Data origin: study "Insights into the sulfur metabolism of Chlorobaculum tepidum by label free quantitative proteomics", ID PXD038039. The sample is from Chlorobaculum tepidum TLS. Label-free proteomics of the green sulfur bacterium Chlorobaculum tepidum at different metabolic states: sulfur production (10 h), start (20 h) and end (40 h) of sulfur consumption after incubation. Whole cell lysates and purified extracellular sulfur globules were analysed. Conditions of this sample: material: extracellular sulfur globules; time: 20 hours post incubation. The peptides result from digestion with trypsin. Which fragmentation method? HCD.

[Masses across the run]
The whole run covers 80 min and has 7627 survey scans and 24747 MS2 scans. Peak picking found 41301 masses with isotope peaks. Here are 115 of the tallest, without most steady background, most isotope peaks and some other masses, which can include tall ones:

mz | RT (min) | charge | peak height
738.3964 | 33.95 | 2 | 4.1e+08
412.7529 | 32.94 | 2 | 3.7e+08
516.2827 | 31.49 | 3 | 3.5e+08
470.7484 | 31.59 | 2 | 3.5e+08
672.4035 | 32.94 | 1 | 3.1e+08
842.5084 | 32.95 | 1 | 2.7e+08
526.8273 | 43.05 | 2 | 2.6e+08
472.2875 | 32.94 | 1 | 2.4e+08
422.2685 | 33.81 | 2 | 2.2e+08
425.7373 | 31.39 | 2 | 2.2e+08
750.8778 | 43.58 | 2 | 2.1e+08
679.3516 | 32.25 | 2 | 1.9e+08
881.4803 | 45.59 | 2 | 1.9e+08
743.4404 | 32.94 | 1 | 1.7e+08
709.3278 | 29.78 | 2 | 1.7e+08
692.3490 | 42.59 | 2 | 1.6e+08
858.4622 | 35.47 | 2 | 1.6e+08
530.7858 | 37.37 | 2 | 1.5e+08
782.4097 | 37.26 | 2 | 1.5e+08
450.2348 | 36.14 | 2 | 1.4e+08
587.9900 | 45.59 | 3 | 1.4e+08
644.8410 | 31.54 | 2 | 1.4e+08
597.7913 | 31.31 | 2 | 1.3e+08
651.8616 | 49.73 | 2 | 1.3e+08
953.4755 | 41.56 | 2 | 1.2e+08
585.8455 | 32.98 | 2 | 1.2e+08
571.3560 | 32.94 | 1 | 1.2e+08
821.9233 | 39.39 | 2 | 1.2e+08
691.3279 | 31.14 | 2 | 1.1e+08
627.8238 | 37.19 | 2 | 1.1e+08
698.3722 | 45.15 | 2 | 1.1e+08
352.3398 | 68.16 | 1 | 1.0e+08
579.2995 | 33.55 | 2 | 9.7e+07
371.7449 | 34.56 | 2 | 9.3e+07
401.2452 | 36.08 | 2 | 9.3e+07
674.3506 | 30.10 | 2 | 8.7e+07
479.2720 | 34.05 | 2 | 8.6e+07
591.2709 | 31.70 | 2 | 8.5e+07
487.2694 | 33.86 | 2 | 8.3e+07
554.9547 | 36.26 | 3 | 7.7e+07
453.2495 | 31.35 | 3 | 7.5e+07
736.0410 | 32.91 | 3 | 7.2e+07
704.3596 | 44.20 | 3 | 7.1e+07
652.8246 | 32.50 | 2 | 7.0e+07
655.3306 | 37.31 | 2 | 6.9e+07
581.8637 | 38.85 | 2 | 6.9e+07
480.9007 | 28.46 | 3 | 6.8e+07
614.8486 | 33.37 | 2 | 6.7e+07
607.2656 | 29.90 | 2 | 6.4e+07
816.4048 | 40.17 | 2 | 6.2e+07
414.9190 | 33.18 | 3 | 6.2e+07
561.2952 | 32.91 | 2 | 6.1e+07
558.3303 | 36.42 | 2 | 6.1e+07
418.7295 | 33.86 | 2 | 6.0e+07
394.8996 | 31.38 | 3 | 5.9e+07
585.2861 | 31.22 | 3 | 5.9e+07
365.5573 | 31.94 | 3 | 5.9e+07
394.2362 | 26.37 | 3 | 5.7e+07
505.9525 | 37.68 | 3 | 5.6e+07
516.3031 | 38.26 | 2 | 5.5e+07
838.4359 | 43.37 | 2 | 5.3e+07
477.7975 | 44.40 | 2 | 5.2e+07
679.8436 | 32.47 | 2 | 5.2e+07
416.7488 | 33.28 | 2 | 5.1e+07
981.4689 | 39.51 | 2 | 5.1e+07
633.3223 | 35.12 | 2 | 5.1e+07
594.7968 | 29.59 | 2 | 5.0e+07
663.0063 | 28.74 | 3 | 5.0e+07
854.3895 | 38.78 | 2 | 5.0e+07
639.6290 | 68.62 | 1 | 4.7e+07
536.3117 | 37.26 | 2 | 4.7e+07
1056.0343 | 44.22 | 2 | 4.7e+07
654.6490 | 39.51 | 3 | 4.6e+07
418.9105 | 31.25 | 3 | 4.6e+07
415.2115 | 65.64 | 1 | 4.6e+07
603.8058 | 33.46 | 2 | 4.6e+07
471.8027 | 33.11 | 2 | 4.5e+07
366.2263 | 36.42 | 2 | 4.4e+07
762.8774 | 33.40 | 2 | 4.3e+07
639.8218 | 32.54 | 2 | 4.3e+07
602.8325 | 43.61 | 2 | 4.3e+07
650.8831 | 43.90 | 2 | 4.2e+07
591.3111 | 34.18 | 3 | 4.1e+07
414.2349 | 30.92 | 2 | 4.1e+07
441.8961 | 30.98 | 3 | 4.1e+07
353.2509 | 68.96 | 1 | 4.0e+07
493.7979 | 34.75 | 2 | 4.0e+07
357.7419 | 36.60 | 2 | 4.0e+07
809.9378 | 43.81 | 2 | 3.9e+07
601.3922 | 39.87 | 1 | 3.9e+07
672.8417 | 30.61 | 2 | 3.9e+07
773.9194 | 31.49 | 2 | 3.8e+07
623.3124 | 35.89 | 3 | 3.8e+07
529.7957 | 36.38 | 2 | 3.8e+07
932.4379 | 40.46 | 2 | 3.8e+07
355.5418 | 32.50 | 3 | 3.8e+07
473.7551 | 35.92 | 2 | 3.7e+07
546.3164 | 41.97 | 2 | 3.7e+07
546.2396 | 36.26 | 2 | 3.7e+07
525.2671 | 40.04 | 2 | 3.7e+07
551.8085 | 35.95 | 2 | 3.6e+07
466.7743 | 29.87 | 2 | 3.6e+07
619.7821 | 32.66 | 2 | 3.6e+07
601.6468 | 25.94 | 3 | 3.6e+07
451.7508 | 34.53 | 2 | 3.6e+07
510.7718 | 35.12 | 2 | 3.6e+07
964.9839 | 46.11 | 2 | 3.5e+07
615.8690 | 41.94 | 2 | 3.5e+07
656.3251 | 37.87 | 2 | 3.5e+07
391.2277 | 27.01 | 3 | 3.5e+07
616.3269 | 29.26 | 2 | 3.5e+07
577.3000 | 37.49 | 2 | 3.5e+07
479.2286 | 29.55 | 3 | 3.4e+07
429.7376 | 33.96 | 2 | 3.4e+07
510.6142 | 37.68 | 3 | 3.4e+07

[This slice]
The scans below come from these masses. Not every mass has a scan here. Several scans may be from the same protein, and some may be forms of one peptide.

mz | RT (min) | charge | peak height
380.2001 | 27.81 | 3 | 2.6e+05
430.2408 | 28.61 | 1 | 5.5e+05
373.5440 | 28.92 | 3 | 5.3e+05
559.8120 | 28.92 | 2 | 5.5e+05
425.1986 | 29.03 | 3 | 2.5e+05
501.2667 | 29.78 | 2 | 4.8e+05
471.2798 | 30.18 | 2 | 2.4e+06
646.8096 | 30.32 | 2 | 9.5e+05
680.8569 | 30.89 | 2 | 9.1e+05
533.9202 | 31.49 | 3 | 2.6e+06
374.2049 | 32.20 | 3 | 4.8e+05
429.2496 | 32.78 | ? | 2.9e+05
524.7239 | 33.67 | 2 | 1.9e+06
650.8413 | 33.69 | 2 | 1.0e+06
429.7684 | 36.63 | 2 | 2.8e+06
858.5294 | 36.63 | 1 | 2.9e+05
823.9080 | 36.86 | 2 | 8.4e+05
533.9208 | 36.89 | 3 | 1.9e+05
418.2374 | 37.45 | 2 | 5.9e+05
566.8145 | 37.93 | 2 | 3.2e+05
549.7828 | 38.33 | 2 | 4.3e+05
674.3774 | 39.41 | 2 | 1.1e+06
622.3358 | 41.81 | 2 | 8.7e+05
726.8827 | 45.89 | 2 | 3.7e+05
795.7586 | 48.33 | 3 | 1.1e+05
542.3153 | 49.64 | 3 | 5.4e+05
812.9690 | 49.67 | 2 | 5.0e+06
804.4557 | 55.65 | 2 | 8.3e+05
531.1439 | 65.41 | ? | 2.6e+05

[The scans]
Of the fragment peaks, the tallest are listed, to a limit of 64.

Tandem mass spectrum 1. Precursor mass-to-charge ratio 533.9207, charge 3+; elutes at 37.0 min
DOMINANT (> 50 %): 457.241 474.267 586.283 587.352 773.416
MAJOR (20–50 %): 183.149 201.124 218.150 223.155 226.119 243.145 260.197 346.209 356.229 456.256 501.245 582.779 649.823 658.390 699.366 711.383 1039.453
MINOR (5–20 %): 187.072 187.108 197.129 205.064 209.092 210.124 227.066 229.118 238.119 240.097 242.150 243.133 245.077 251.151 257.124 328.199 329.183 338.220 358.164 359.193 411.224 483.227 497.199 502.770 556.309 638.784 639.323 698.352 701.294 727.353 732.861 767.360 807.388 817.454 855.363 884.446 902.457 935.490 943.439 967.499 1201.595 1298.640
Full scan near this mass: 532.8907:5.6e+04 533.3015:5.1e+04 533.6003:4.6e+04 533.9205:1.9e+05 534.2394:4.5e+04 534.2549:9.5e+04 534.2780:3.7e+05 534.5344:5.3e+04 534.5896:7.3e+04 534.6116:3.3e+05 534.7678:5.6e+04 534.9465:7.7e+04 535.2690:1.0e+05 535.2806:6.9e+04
Annotation: 205.064: b2, 238.119: b3-CH4SO, 260.197: y2, 649.823: y11^2+, 698.352: y12^2+, 967.499: y8, 1201.595: y10, 1298.640: y11
Interpretation: M[+15.9949]GPPSFSDSRFDLK
Confidence: 0.90
Competing matches: none
Protein: DUF2141 domain-containing protein (CT1218, Q8KD37)

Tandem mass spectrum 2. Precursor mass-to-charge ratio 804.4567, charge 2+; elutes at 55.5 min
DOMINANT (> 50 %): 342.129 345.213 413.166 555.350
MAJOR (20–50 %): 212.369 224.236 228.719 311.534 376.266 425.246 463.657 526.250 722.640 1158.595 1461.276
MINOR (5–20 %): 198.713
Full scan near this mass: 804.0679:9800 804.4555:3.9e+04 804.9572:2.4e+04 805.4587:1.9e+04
Annotation: 342.129: b3, 345.213: y3, 413.166: b4, 526.250: b5, 555.350: y5
Interpretation: [-17.0265]-QTEAIIFGPIPLPTK
Confidence: 0.90
Competing matches: none
Protein: Small ribosomal subunit protein uS10 (rpsJ, Q8KAH1)

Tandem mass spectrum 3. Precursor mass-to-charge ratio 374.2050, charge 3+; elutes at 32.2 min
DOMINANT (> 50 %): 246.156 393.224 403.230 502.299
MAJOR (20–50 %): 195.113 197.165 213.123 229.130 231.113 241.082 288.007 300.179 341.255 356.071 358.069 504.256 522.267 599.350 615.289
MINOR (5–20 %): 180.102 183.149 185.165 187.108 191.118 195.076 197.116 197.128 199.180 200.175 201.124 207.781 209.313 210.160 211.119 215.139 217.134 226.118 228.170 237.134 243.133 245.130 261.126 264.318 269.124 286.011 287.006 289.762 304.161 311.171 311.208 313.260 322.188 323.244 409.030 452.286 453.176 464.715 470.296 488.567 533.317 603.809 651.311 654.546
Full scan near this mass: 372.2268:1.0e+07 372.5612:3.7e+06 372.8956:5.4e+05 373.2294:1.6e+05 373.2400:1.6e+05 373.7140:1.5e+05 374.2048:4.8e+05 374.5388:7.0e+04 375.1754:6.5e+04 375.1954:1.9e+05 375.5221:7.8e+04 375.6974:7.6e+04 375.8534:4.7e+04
Annotation: 197.116: y3^2+, 200.175: a2, 210.160: b2-H2O, 228.170: b2, 229.130: y2-NH3, 246.156: y2, 313.260: a3, 323.244: b3-H2O, 341.255: b3, 393.224: y3, 452.286: b4-H2O, 470.296: b4, 504.256: y4-H2O, 522.267: y4, 651.311: y5
Interpretation: KVLEEEFAR
Confidence: 0.99
Competing matches: none
Protein: Aspartokinase/homoserine dehydrogenase (CT2030, Q8KAX1)

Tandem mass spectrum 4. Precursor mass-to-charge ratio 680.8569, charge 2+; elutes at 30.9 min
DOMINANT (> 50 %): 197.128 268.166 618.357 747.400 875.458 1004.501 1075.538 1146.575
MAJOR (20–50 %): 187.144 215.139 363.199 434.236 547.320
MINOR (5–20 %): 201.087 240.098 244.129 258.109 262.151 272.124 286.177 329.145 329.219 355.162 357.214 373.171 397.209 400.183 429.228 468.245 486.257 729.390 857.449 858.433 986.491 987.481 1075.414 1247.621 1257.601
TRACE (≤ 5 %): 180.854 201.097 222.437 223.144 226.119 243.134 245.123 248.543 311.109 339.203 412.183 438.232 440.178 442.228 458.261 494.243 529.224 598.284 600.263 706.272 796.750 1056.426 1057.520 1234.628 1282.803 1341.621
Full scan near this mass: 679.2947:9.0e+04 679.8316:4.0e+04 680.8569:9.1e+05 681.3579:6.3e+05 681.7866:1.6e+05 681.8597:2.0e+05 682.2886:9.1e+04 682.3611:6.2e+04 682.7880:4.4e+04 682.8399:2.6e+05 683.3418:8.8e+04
Annotation: 187.144: a2, 197.128: b2-H2O, 201.087: internal-AE, 215.139: b2, 226.119: internal-TAA-H2O, 240.098: internal-EQ-H2O, 244.129: internal-TAA, 245.123: y2-NH3, 258.109: internal-EQ, 262.151: y2, 268.166: b3-H2O, 272.124: internal-AAE, 286.177: b3, 329.145: internal-AEQ, 329.219: a4, 339.203: b4-H2O, 357.214: b4, 363.199: y3, 373.171: internal-TAAE, 400.183: internal-AAEQ, 429.228: y8-H2O^2+, 434.236: y4, 438.232: y8^2+, 442.228: internal-QEAL, 458.261: a5, 468.245: b5-H2O, 486.257: b5, 494.243: y9-NH3^2+, 547.320: y5, 618.357: y6, 729.390: y7-H2O, 747.400: y7, 857.449: y8-H2O, 858.433: y8-NH3, 875.458: y8, 986.491: y9-H2O, 987.481: y9-NH3, 1004.501: y9, 1057.520: y10-H2O, 1075.538: y10, 1146.575: y11, 1247.621: y12
Interpretation: LTAAEQEALATSR
Confidence: 0.99
Competing matches: none
Protein: Internalin-related protein (CT0836, Q8KE54)

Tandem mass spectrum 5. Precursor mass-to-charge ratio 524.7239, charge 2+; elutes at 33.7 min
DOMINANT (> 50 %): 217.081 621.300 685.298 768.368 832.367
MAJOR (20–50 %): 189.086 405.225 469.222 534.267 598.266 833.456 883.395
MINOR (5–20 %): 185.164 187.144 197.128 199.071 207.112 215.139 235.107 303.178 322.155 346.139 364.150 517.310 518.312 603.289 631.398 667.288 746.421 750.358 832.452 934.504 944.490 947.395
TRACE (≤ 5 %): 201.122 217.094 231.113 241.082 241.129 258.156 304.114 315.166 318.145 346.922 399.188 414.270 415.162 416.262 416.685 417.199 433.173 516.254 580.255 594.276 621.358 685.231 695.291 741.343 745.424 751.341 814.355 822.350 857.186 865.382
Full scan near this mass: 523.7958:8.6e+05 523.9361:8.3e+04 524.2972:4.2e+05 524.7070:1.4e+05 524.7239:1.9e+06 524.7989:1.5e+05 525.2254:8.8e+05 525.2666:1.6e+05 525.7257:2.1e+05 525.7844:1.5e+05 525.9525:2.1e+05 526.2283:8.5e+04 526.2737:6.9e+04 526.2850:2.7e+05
Annotation: 189.086: a2, 199.071: b2-H2O, 217.081: b2, 258.156: y2-CH4SO, 322.155: y2, 346.139: b3-H2O, 364.150: b3, 405.225: y3-CH4SO, 416.685: y6^2+, 433.173: b4-H2O, 469.222: y3, 534.267: y4-CH4SO, 580.255: y4-H2O, 598.266: y4, 621.300: y5-CH4SO, 667.288: y5-H2O, 685.298: y5, 768.368: y6-CH4SO, 814.355: y6-H2O, 832.367: y6, 883.395: y7-CH4SO, 947.395: y7
Interpretation: TDFSEFM[+15.9949]R
Confidence: 0.99
Competing matches: none
Protein: Chemotaxis methyl-accepting receptor HlyB-like 4HB MCP domain-containing protein (CT1401, Q8KCL4)
Another precursor seems to contribute: LTSDITIAGR (2+), giving 215.139: b2, 303.178: y3, 416.262: y4, 417.199: b4, 517.310: y5, 745.424: y7, 832.452: y8

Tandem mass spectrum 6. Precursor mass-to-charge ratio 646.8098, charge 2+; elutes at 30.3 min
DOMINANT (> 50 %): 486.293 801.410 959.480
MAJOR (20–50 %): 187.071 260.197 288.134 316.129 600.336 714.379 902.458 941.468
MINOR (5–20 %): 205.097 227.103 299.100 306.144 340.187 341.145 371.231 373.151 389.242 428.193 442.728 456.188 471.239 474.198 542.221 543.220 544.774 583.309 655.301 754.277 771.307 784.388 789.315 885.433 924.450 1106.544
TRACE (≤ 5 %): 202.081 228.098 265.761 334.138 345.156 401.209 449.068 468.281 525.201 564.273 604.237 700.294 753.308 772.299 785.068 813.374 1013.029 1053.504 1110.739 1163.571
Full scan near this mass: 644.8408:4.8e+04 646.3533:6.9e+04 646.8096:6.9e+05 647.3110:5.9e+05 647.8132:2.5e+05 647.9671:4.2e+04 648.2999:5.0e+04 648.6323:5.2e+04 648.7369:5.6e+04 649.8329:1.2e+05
Annotation: 187.071: b2, 202.081: internal-SN, 205.097: internal-GF, 227.103: internal-PE, 260.197: y2, 306.144: a3, 316.129: b3-H2O, 334.138: b3, 340.187: internal-PEI, 341.145: internal-NPE, 371.231: y3-H2O, 373.151: b4-H2O, 389.242: y3, 401.209: y7^2+, 442.728: y8-H2O^2+, 468.281: y4-H2O, 471.239: y9-H2O^2+, 474.198: b5-H2O, 486.293: y4, 544.774: y10-H2O^2+, 583.309: y5-NH3, 600.336: y5, 714.379: y6, 784.388: y7-NH3, 789.315: b8-H2O, 801.410: y7, 885.433: y8-NH3, 902.458: y8, 941.468: y9-H2O, 959.480: y9, 1106.544: y10, 1163.571: y11
Interpretation: EGFGTSNNPEIK
Confidence: 0.99
Competing matches: none
Protein: DUF2141 domain-containing protein (CT1218, Q8KD37)

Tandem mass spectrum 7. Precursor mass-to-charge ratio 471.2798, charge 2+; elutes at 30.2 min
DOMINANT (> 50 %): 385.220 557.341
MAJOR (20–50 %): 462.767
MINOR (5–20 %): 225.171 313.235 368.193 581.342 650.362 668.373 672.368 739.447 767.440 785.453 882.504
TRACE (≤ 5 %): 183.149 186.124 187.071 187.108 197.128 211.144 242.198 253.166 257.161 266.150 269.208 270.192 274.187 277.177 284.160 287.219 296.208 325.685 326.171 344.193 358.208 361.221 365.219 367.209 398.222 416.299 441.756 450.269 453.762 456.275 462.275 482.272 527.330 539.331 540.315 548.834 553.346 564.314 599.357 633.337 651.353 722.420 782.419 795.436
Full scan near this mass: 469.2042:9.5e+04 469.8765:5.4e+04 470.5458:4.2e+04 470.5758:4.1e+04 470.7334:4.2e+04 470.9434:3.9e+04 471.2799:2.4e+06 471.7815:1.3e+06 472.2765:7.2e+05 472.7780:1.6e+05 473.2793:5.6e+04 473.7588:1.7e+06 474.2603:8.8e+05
Annotation: 187.108: internal-VS, 197.128: internal-PV, 242.198: a2, 253.166: b2-NH3, 257.161: y2-NH3, 266.150: internal-PVS-H2O, 270.192: b2, 274.187: y2, 284.160: internal-PVS, 325.685: b6-H2O^2+, 326.171: internal-IDP, 344.193: y3-NH3, 361.221: y3, 367.209: b3-H2O, 368.193: b3-NH3, 385.220: b3, 462.275: precursor-H2O^2+, 462.767: precursor-NH3^2+, 482.272: b4, 539.331: y5-H2O, 540.315: y5-NH3, 553.346: a5, 557.341: y5, 564.314: b5-NH3, 581.342: b5, 650.362: b6-H2O, 651.353: b6-NH3, 668.373: b6, 672.368: y6, 739.447: a7, 767.440: b7, 785.453: y7
Interpretation: RIDPVSVR
Confidence: 0.99
Competing matches: none
Protein: Aspartokinase/homoserine dehydrogenase (CT2030, Q8KAX1)

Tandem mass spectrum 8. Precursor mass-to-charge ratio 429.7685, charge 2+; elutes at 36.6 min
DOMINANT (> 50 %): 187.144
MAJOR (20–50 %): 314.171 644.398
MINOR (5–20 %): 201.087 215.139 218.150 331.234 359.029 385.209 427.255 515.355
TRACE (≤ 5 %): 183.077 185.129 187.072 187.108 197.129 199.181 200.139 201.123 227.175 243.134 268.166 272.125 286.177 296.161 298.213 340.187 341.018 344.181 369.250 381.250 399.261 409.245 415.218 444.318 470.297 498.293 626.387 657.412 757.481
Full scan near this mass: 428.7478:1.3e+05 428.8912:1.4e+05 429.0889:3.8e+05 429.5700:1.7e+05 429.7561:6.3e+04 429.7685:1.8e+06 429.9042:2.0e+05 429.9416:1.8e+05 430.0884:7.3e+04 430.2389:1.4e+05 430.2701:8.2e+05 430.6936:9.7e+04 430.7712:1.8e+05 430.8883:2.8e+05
Annotation: 183.077: internal-EA-H2O, 185.129: internal-AI, 187.144: a2, 197.129: b2-H2O, 199.181: internal-II-CO, 200.139: y2-H2O, 201.087: internal-EA, 201.123: y2-NH3, 215.139: b2, 218.150: y2, 227.175: internal-II, 243.134: internal-LE, 296.161: internal-LEA-H2O, 298.213: internal-AII, 314.171: internal-LEA, 331.234: y3, 344.181: b3, 369.250: internal-AIIA, 415.218: b4, 427.255: internal-LEAI, 444.318: y4, 515.355: y5, 626.387: y6-H2O, 644.398: y6, 757.481: y7
Interpretation: TLEAIIAK
Confidence: 0.99
Competing matches: none
Protein: Chemotaxis methyl-accepting receptor HlyB-like 4HB MCP domain-containing protein (CT1401, Q8KCL4)

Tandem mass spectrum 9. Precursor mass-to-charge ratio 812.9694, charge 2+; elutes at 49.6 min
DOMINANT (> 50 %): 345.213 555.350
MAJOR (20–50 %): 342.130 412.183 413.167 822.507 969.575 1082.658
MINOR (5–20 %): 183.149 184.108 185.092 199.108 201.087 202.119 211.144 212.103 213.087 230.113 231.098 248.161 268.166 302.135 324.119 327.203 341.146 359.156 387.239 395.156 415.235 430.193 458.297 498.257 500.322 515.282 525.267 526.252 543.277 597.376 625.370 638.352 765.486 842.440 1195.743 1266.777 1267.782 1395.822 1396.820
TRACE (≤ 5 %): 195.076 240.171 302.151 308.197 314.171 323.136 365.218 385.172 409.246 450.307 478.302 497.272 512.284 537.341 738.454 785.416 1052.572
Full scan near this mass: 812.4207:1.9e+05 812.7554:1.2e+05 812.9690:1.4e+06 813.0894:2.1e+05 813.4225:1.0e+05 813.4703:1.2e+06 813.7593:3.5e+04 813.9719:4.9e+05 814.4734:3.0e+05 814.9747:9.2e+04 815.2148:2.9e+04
Compared with scan 2, this peptide measures about 17.03 Da heavier. Recurring here: that scan's y3 and y5. Moved by the same mass: scan 2's b3 to 359.156, b4 to 430.193, b5 to 543.277.
Annotation: 183.149: internal-PI-CO, 199.108: internal-PT, 201.087: internal-EA, 202.119: a2, 211.144: internal-PI, 212.103: b2-H2O, 213.087: b2-NH3, 230.113: b2, 231.098: internal-TE, 248.161: y2, 268.166: internal-GPI, 302.135: internal-TEA, 302.151: internal-FGP, 308.197: internal-PIP, 314.171: internal-EAI, 327.203: y3-H2O, 341.146: b3-H2O, 342.130: b3-NH3, 345.213: y3, 359.156: b3, 365.218: internal-GPIP, 409.246: internal-PLPT, 412.183: b4-H2O, 413.167: b4-NH3, 415.235: internal-IFGP, 430.193: b4, 458.297: y4, 515.282: a5, 525.267: b5-H2O, 526.252: b5-NH3, 537.341: y5-H2O, 543.277: b5, 555.350: y5, 638.352: b6-H2O, 765.486: y7, 785.416: b7-H2O, 822.507: y8, 842.440: b8-H2O, 969.575: y9, 1052.572: b10-H2O, 1082.658: y10, 1195.743: y11, 1266.777: y12, 1267.782: y12 isotope, 1395.822: y13, 1396.820: y13 isotope
Interpretation: QTEAIIFGPIPLPTK
Confidence: 0.99
Competing matches: none
Protein: Small ribosomal subunit protein uS10 (rpsJ, Q8KAH1)

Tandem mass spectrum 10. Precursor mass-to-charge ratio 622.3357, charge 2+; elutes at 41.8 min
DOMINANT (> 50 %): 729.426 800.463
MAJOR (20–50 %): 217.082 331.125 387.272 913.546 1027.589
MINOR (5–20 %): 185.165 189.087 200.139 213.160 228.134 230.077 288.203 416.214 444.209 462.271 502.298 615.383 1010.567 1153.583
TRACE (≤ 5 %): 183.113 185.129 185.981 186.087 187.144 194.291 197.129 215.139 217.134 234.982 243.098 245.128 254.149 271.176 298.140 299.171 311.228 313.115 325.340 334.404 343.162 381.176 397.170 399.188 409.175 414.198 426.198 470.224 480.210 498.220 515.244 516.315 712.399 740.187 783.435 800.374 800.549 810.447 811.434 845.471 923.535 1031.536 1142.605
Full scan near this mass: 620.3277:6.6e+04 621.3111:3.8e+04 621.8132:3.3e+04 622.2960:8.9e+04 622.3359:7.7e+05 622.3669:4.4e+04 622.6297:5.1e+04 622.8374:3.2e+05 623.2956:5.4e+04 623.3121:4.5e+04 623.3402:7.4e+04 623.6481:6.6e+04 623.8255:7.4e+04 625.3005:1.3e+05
Annotation: 185.129: internal-LA, 185.165: internal-VL-CO, 186.087: internal-AN, 189.087: a2, 200.139: internal-NL-CO, 213.160: internal-VL, 217.082: b2, 228.134: internal-NL, 230.077: internal-DN, 271.176: y2-NH3, 288.203: y2, 299.171: internal-NLA, 313.115: b3-H2O, 331.125: b3, 343.162: internal-DNL, 387.272: y3, 414.198: internal-DNLA, 416.214: a4, 426.198: b4-H2O, 444.209: b4, 498.220: b5-NH3, 502.298: y4, 515.244: b5, 615.383: y5, 712.399: y6-NH3, 729.426: y6, 783.435: y7-NH3, 800.463: y7, 913.546: y8, 1010.567: y9-NH3, 1027.589: y9
Interpretation: TDNLANLDVLR
Confidence: 0.99
Competing matches: none
Protein: YfhO family protein (CT2205, Q8KAF7)

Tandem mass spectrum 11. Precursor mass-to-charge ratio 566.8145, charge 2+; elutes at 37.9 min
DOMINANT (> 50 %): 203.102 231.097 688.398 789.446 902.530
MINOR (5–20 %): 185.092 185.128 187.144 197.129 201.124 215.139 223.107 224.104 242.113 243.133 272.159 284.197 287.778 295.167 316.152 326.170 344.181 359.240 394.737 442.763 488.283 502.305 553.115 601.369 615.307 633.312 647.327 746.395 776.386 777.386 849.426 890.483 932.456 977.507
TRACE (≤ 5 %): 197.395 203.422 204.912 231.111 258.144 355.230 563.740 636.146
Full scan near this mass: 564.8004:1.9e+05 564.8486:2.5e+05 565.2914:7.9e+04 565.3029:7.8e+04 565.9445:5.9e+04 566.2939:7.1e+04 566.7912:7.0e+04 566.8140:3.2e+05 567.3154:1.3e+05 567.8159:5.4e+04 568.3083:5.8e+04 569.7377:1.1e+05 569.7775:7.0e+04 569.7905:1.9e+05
Annotation: 185.128: internal-AL, 187.144: internal-IT-CO, 197.129: internal-IT-H2O, 201.124: internal-SI, 203.102: a2, 215.139: internal-IT, 231.097: b2, 243.133: internal-EI, 326.170: b3-H2O, 344.181: b3, 359.240: y3, 442.763: y8-H2O^2+, 488.283: y4, 601.369: y5, 688.398: y6, 789.446: y7, 902.530: y8
Interpretation: TEITSIEALR
Confidence: 0.99
Competing matches: none
Protein: Internalin-related protein (CT0836, Q8KE54)

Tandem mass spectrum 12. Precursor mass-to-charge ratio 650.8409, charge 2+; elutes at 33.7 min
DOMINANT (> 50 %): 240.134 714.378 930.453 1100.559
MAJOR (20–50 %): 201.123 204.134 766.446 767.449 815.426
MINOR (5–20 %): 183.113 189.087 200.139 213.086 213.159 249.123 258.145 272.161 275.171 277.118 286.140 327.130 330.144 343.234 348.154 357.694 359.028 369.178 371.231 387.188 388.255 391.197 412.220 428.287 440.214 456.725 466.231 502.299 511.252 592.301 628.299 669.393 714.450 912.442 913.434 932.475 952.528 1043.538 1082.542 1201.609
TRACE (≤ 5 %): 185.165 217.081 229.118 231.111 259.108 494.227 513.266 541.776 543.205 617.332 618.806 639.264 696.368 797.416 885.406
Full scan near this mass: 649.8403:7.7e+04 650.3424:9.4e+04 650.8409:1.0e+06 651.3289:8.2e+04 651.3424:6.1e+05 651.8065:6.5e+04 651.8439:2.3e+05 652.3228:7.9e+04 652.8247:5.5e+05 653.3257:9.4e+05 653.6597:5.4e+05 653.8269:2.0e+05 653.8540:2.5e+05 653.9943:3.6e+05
Annotation: 183.113: b2-H2O, 189.087: internal-DT-CO, 201.123: b2, 204.134: y2, 213.086: internal-PD, 217.081: internal-DT, 229.118: internal-LD, 240.134: b3-H2O, 258.145: b3, 272.161: internal-TGL, 275.171: y3, 286.140: internal-GLD, 327.130: internal-PDN, 343.234: a4, 357.694: y7^2+, 371.231: b4, 387.188: internal-TGLD, 388.255: y4, 440.214: internal-PDNL, 456.725: y9-H2O^2+, 502.299: y5, 511.252: internal-PDNLA, 513.266: y10-H2O^2+, 541.776: y11-H2O^2+, 592.301: y12-H2O^2+, 617.332: y6, 696.368: y7-H2O, 714.378: y7, 797.416: y8-H2O, 815.426: y8, 912.442: y9-H2O, 913.434: b9, 930.453: y9, 1043.538: y10, 1082.542: y11-H2O, 1100.559: y11, 1201.609: y12
Interpretation: VTGLDTPDNLAGK
Confidence: 0.99
Competing matches: none
Protein: TPR domain protein (CT1998, Q8KB00)
Another precursor seems to contribute: EFAANPPGSPALK (2+), giving 277.118: b2, 348.154: b3, 428.287: y4, 669.393: y7, 766.446: y8

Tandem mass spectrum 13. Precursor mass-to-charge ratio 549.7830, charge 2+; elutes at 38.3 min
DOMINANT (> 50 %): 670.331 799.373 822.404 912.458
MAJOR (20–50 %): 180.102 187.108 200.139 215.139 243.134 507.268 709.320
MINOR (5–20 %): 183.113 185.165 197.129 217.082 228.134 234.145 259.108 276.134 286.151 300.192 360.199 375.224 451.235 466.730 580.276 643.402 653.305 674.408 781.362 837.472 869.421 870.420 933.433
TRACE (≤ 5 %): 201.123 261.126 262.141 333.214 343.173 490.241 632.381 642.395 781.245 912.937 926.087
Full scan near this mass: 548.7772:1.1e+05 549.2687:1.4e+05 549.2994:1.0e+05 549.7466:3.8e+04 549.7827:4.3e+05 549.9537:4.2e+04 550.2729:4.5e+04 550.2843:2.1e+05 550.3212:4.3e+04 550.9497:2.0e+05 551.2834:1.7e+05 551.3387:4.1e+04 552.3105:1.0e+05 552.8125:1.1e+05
Annotation: 187.108: b2, 215.139: internal-IE-CO, 243.134: internal-IE, 286.151: y2-NH3, 300.192: b3, 343.173: y3-NH3, 360.199: y3, 490.241: y4-NH3, 507.268: y4, 653.305: y5-NH3, 670.331: y5, 781.362: y6-H2O, 799.373: y6, 912.458: y7
Interpretation: SVIEYFGQR
Confidence: 0.99
Competing matches: none
Protein: TPR domain protein (CT1998, Q8KB00)

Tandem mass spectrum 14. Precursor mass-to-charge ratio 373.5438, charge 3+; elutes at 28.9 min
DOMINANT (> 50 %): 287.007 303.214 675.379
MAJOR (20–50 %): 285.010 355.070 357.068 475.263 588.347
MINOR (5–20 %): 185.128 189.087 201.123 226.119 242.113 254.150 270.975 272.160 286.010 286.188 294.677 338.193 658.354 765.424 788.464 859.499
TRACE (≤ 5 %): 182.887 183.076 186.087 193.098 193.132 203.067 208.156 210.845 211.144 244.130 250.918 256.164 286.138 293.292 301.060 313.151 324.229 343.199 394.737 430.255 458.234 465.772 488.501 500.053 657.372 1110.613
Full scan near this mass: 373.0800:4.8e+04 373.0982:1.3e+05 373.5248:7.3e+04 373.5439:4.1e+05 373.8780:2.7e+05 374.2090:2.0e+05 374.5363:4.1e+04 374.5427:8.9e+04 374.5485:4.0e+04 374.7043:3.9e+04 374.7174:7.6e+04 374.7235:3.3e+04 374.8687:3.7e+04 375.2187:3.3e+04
Annotation: 185.128: internal-AL, 189.087: b2, 201.123: internal-LS, 242.113: b3-H2O, 244.130: internal-DK, 254.150: internal-ALS-H2O, 256.164: internal-AAL, 272.160: internal-ALS, 286.138: internal-LGD, 286.188: y2-NH3, 294.677: y5^2+, 303.214: y2, 313.151: b4-H2O, 338.193: y6^2+, 343.199: internal-AALS, 394.737: y7^2+, 430.255: y8^2+, 458.234: y4-NH3, 465.772: y9^2+, 475.263: y4, 588.347: y5, 657.372: y6-H2O, 658.354: y6-NH3, 675.379: y6, 788.464: y7, 859.499: y8
Interpretation: STAALSLGDKR
Confidence: 0.99
Competing matches: none
Protein: Chemotaxis methyl-accepting receptor HlyB-like 4HB MCP domain-containing protein (CT1401, Q8KCL4)

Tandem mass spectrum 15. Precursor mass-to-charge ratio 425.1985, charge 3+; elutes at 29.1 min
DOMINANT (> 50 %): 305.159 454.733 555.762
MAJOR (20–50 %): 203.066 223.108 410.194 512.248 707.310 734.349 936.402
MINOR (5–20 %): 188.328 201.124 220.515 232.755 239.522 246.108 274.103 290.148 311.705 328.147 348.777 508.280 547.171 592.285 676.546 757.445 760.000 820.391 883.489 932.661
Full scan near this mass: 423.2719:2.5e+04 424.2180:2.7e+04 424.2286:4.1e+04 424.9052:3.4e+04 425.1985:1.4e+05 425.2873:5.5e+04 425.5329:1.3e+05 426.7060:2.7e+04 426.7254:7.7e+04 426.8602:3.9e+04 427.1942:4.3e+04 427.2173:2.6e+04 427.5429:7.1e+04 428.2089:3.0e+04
Annotation: 203.066: internal-SD, 223.108: a2, 274.103: internal-SDA, 290.148: y2, 305.159: y4^2+, 454.733: y7^2+, 512.248: y8^2+, 555.762: y9^2+, 592.285: y4-NH3, 707.310: y5-NH3, 820.391: y6-NH3
Interpretation: YSDALDRYDR
Confidence: 0.98
Competing matches: none
Protein: TPR domain protein (CT1998, Q8KB00)

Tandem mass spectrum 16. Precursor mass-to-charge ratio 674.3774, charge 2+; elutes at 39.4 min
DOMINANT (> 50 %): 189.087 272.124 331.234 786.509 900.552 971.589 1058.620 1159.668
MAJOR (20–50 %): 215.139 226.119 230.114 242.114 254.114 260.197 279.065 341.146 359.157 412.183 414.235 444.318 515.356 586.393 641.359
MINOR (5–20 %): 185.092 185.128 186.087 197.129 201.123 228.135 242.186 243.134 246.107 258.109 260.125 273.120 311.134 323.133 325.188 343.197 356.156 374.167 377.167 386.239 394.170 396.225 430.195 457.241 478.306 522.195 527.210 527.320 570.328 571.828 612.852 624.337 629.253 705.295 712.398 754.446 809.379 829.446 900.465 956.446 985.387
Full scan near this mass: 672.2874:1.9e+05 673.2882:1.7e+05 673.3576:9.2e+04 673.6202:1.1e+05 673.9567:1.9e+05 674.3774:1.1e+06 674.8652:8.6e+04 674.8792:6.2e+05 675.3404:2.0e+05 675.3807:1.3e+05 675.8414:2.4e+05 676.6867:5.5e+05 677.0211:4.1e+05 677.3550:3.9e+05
Annotation: 185.128: internal-AL, 186.087: internal-AN, 189.087: b2, 201.123: internal-IS, 228.135: internal-NI, 230.114: internal-SAA, 242.114: internal-TSA-H2O, 242.186: y2-H2O, 260.125: internal-TSA, 260.197: y2, 272.124: b3-H2O, 273.120: internal-SAN, 331.234: y3, 343.197: internal-ISAA, 359.157: b4-H2O, 374.167: internal-TSAN, 377.167: b4, 430.195: b5-H2O, 444.318: y4, 515.356: y5, 571.828: y12-NH3^2+, 586.393: y6, 786.509: y8, 900.552: y9, 971.589: y10, 1058.620: y11, 1159.668: y12
Interpretation: STTSANISAALALK
Confidence: 0.99
Competing matches: none
Protein: Light-independent protochlorophyllide reductase iron-sulfur ATP-binding protein (bchL, Q9F714)

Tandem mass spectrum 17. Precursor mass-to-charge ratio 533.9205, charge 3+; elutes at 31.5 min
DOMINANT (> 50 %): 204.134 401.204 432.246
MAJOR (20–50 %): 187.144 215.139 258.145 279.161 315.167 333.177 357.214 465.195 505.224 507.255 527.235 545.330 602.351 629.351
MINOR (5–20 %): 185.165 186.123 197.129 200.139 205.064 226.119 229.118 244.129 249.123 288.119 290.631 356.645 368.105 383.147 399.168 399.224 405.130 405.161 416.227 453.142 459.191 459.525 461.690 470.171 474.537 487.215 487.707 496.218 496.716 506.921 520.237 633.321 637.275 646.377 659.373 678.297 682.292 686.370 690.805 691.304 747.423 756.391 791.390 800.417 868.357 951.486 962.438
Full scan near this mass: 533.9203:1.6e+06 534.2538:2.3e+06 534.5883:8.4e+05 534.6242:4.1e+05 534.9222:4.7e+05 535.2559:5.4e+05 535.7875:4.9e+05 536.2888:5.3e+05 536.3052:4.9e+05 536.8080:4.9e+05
Annotation: 205.064: b2, 357.214: y3-H2O, 399.168: b4, 747.423: y6-H2O
Interpretation: M[+15.9949]GPPSFSDSRFDLK
Confidence: 0.60
Competing matches: something else [0.40]
Protein: DUF2141 domain-containing protein (CT1218, Q8KD37), if the peptide is right

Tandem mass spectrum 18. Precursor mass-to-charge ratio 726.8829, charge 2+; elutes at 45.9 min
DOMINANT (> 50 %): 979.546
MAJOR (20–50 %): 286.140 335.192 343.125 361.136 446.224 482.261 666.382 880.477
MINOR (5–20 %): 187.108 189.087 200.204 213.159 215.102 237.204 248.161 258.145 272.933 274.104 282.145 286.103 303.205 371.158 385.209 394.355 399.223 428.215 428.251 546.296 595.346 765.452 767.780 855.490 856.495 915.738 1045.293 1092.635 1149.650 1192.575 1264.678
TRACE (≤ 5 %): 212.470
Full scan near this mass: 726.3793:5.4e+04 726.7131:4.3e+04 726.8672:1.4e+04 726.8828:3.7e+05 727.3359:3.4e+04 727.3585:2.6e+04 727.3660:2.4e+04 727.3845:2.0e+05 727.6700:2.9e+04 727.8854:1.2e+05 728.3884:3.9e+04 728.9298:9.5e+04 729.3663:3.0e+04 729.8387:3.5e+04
Annotation: 187.108: internal-VD-CO, 189.087: b2, 213.159: internal-IV, 215.102: internal-VD, 248.161: y2, 274.104: internal-TDG, 286.103: b3-H2O, 286.140: internal-DGI, 335.192: y3, 343.125: b4-H2O, 361.136: b4, 385.209: internal-DGIV, 399.223: internal-DVAL, 482.261: y4, 595.346: y5, 666.382: y6, 765.452: y7, 880.477: y8, 979.546: y9, 1092.635: y10, 1149.650: y11, 1264.678: y12
Interpretation: STDGIVDVALFSTK
Confidence: 0.99
Competing matches: none
Protein: DUF2141 domain-containing protein (CT1218, Q8KD37)

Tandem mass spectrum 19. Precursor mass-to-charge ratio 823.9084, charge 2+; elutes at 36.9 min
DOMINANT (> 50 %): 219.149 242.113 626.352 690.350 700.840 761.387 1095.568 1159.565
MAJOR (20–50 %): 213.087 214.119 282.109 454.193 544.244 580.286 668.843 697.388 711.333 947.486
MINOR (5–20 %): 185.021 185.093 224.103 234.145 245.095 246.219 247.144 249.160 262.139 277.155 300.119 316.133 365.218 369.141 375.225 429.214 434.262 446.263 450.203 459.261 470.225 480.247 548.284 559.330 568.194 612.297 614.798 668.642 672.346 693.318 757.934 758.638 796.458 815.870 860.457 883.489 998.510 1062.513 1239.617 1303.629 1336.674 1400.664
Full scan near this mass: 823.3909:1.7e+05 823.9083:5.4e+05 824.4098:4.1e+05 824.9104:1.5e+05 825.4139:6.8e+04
Annotation: 219.149: a2, 224.103: internal-PGS-H2O, 242.113: internal-PGS, 247.144: b2, 262.139: y2, 282.109: internal-SPD-H2O, 300.119: internal-SPD, 316.133: internal-APM[+15.9949], 375.225: y3, 429.214: internal-PM[+15.9949]AL, 446.263: y4, 454.193: internal-PGSPD, 470.225: internal-PDSVA, 544.244: internal-PM[+15.9949]ALD, 548.284: y11-CH4SO^2+, 580.286: y11^2+, 614.798: y12-H2O^2+, 626.352: y6-CH4SO, 668.843: y14-CH4SO^2+, 690.350: y6, 697.388: y7-CH4SO, 700.840: y14^2+, 761.387: y7, 796.458: y8-CH4SO, 860.457: y8, 883.489: y9-CH4SO, 947.486: y9, 998.510: y10-CH4SO, 1062.513: y10, 1095.568: y11-CH4SO, 1159.565: y11, 1239.617: y13-CH4SO, 1303.629: y13, 1336.674: y14-CH4SO, 1400.664: y14
Interpretation: FVPGSPDSVAPM[+15.9949]ALDK
Confidence: 0.99
Competing matches: none
Protein: YfhO family protein (CT2205, Q8KAF7)

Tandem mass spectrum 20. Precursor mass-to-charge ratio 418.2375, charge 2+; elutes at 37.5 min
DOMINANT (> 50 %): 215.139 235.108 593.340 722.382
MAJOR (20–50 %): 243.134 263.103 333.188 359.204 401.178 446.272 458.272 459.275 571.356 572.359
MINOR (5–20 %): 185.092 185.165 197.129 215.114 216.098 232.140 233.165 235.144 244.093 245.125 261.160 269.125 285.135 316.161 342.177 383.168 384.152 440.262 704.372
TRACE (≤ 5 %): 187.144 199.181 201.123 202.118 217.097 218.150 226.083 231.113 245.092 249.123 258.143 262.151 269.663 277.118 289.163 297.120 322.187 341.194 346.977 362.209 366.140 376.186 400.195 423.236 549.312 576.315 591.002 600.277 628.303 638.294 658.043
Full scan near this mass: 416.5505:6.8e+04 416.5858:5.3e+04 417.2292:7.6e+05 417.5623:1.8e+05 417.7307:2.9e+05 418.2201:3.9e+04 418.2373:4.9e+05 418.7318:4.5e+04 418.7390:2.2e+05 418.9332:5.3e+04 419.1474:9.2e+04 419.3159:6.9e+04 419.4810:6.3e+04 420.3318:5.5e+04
Annotation: 215.114: y2-NH3, 215.139: a2, 232.140: y2, 243.134: b2, 316.161: y3-NH3, 333.188: y3, 362.209: a3, 446.272: y4, 576.315: y5-NH3, 593.340: y5, 704.372: y6-H2O, 722.382: y6
Interpretation: IEFLTGR
Confidence: 0.99
Competing matches: none
Protein: TPR domain protein (CT1998, Q8KB00)
Another precursor seems to contribute: DFLVPSR (2+), giving 262.151: y2, 263.103: b2, 359.204: y3, 376.186: b3, 458.272: y4, 571.356: y5

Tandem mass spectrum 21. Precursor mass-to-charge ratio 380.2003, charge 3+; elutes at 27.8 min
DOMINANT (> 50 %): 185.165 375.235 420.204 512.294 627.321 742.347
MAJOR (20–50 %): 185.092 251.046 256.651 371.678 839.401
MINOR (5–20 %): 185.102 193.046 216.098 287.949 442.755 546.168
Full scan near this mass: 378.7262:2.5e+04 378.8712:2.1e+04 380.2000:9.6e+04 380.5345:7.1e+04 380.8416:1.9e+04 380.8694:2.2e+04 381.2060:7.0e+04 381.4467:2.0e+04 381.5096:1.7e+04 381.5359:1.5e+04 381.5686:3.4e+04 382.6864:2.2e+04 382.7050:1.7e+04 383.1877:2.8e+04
Annotation: 185.092: internal-SP, 185.165: a2, 256.651: y4^2+, 371.678: y6^2+, 375.235: y3, 420.204: y7^2+, 512.294: y4, 627.321: y5, 742.347: y6, 839.401: y7
Interpretation: IVSPDDHSLR
Confidence: 0.99
Competing matches: none
Protein: YfhO family protein (CT2205, Q8KAF7)

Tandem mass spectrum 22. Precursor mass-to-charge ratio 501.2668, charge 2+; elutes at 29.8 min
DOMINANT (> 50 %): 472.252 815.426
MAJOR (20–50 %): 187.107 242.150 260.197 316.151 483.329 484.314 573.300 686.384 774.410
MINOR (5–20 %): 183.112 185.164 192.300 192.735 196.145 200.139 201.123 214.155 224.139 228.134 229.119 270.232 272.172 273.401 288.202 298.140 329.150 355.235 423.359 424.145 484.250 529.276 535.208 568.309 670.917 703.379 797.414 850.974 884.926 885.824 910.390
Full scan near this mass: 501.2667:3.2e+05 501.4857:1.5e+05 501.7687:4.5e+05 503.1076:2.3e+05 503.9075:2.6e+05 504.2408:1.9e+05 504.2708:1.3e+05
Annotation: 187.107: b2, 201.123: internal-VE-CO, 229.119: internal-VE, 298.140: b3-H2O, 316.151: b3, 472.252: y4, 573.300: y5, 686.384: y6, 797.414: y7-H2O, 815.426: y7
Interpretation: SVELTPAER
Confidence: 0.99
Competing matches: none
Protein: TPR domain protein (CT1998, Q8KB00)

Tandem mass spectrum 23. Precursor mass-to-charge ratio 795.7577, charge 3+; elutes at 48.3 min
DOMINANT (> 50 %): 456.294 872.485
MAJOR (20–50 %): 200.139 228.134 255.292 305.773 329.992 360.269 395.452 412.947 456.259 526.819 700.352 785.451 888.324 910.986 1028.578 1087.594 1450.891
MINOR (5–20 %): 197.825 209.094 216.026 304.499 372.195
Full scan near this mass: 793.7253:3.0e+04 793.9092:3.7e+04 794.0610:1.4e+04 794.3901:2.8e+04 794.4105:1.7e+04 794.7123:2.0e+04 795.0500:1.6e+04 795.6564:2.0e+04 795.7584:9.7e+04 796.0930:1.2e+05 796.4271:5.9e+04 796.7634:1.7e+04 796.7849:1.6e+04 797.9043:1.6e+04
Annotation: 200.139: a2, 228.134: b2, 456.294: y4, 785.451: y7, 872.485: y8, 1028.578: y10
Interpretation: NLTNLSELGINSTGVSSLEPLAR
Confidence: 0.60
Competing matches: something else [0.40]
Protein: Internalin-related protein (CT0836, Q8KE54), if the peptide is right

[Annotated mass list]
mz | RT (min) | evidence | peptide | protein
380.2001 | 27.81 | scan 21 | IVSPDDHSLR | YfhO family protein (Q8KAF7)
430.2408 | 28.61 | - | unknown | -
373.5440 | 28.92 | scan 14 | STAALSLGDKR | Chemotaxis methyl-accepting receptor HlyB-like 4HB MCP domain-containing protein (Q8KCL4)
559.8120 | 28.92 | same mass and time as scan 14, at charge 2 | STAALSLGDKR | Chemotaxis methyl-accepting receptor HlyB-like 4HB MCP domain-containing protein (Q8KCL4)
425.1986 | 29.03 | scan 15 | YSDALDRYDR | TPR domain protein (Q8KB00)
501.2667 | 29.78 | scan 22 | SVELTPAER | TPR domain protein (Q8KB00)
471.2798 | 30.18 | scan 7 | RIDPVSVR | Aspartokinase/homoserine dehydrogenase (Q8KAX1)
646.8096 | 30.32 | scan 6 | EGFGTSNNPEIK | DUF2141 domain-containing protein (Q8KD37)
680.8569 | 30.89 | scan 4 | LTAAEQEALATSR | Internalin-related protein (Q8KE54)
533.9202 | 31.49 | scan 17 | M[+15.9949]GPPSFSDSRFDLK (uncertain) | DUF2141 domain-containing protein (Q8KD37), if the peptide is right
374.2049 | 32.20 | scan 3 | KVLEEEFAR | Aspartokinase/homoserine dehydrogenase (Q8KAX1)
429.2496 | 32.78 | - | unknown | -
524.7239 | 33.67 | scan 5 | TDFSEFM[+15.9949]R | Chemotaxis methyl-accepting receptor HlyB-like 4HB MCP domain-containing protein (Q8KCL4)
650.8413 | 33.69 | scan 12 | VTGLDTPDNLAGK | TPR domain protein (Q8KB00)
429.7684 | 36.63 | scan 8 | TLEAIIAK | Chemotaxis methyl-accepting receptor HlyB-like 4HB MCP domain-containing protein (Q8KCL4)
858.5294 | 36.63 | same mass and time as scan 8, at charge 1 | TLEAIIAK | Chemotaxis methyl-accepting receptor HlyB-like 4HB MCP domain-containing protein (Q8KCL4)
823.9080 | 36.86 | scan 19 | FVPGSPDSVAPM[+15.9949]ALDK | YfhO family protein (Q8KAF7)
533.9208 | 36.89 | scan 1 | M[+15.9949]GPPSFSDSRFDLK | DUF2141 domain-containing protein (Q8KD37)
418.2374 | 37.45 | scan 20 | IEFLTGR | TPR domain protein (Q8KB00)
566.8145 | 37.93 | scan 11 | TEITSIEALR | Internalin-related protein (Q8KE54)
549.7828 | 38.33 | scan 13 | SVIEYFGQR | TPR domain protein (Q8KB00)
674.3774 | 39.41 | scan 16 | STTSANISAALALK | bchL
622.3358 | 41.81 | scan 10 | TDNLANLDVLR | YfhO family protein (Q8KAF7)
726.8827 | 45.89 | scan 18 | STDGIVDVALFSTK | DUF2141 domain-containing protein (Q8KD37)
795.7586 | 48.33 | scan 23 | NLTNLSELGINSTGVSSLEPLAR (uncertain) | Internalin-related protein (Q8KE54), if the peptide is right
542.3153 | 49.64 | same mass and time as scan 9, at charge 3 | QTEAIIFGPIPLPTK | rpsJ
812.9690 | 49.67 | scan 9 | QTEAIIFGPIPLPTK | rpsJ
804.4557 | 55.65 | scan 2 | [-17.0265]-QTEAIIFGPIPLPTK | rpsJ
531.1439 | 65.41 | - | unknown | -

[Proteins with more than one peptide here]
- Scans 1, 6 and 18: 3 peptides of DUF2141 domain-containing protein (CT1218, Q8KD37). These scans cover residues 39-52 and 110-135 of its 157 residues. Scan 17 may belong here too.
- Scans 3 and 7: 2 peptides of Aspartokinase/homoserine dehydrogenase (CT2030, Q8KAX1). These scans cover residues 372-380 and 386-393 of its 818 residues.
- Scans 4 and 11: 2 peptides of Internalin-related protein (CT0836, Q8KE54). These scans cover residues 91-103 and 267-276 of its 402 residues. Scan 23 may belong here too.
- Scans 5, 8 and 14: 3 peptides of Chemotaxis methyl-accepting receptor HlyB-like 4HB MCP domain-containing protein (CT1401, Q8KCL4). These scans cover residues 100-107, 249-256 and 272-282 of its 303 residues.
- Scans 10, 19 and 21: 3 peptides of YfhO family protein (CT2205, Q8KAF7). These scans cover residues 31-46, 500-509 and 579-589 of its 793 residues.
- Scans 12, 13, 15, 20 and 22: 5 peptides of TPR domain protein (CT1998, Q8KB00). These scans cover residues 49-58, 82-88, 195-207, 286-294 and 310-318 of its 687 residues.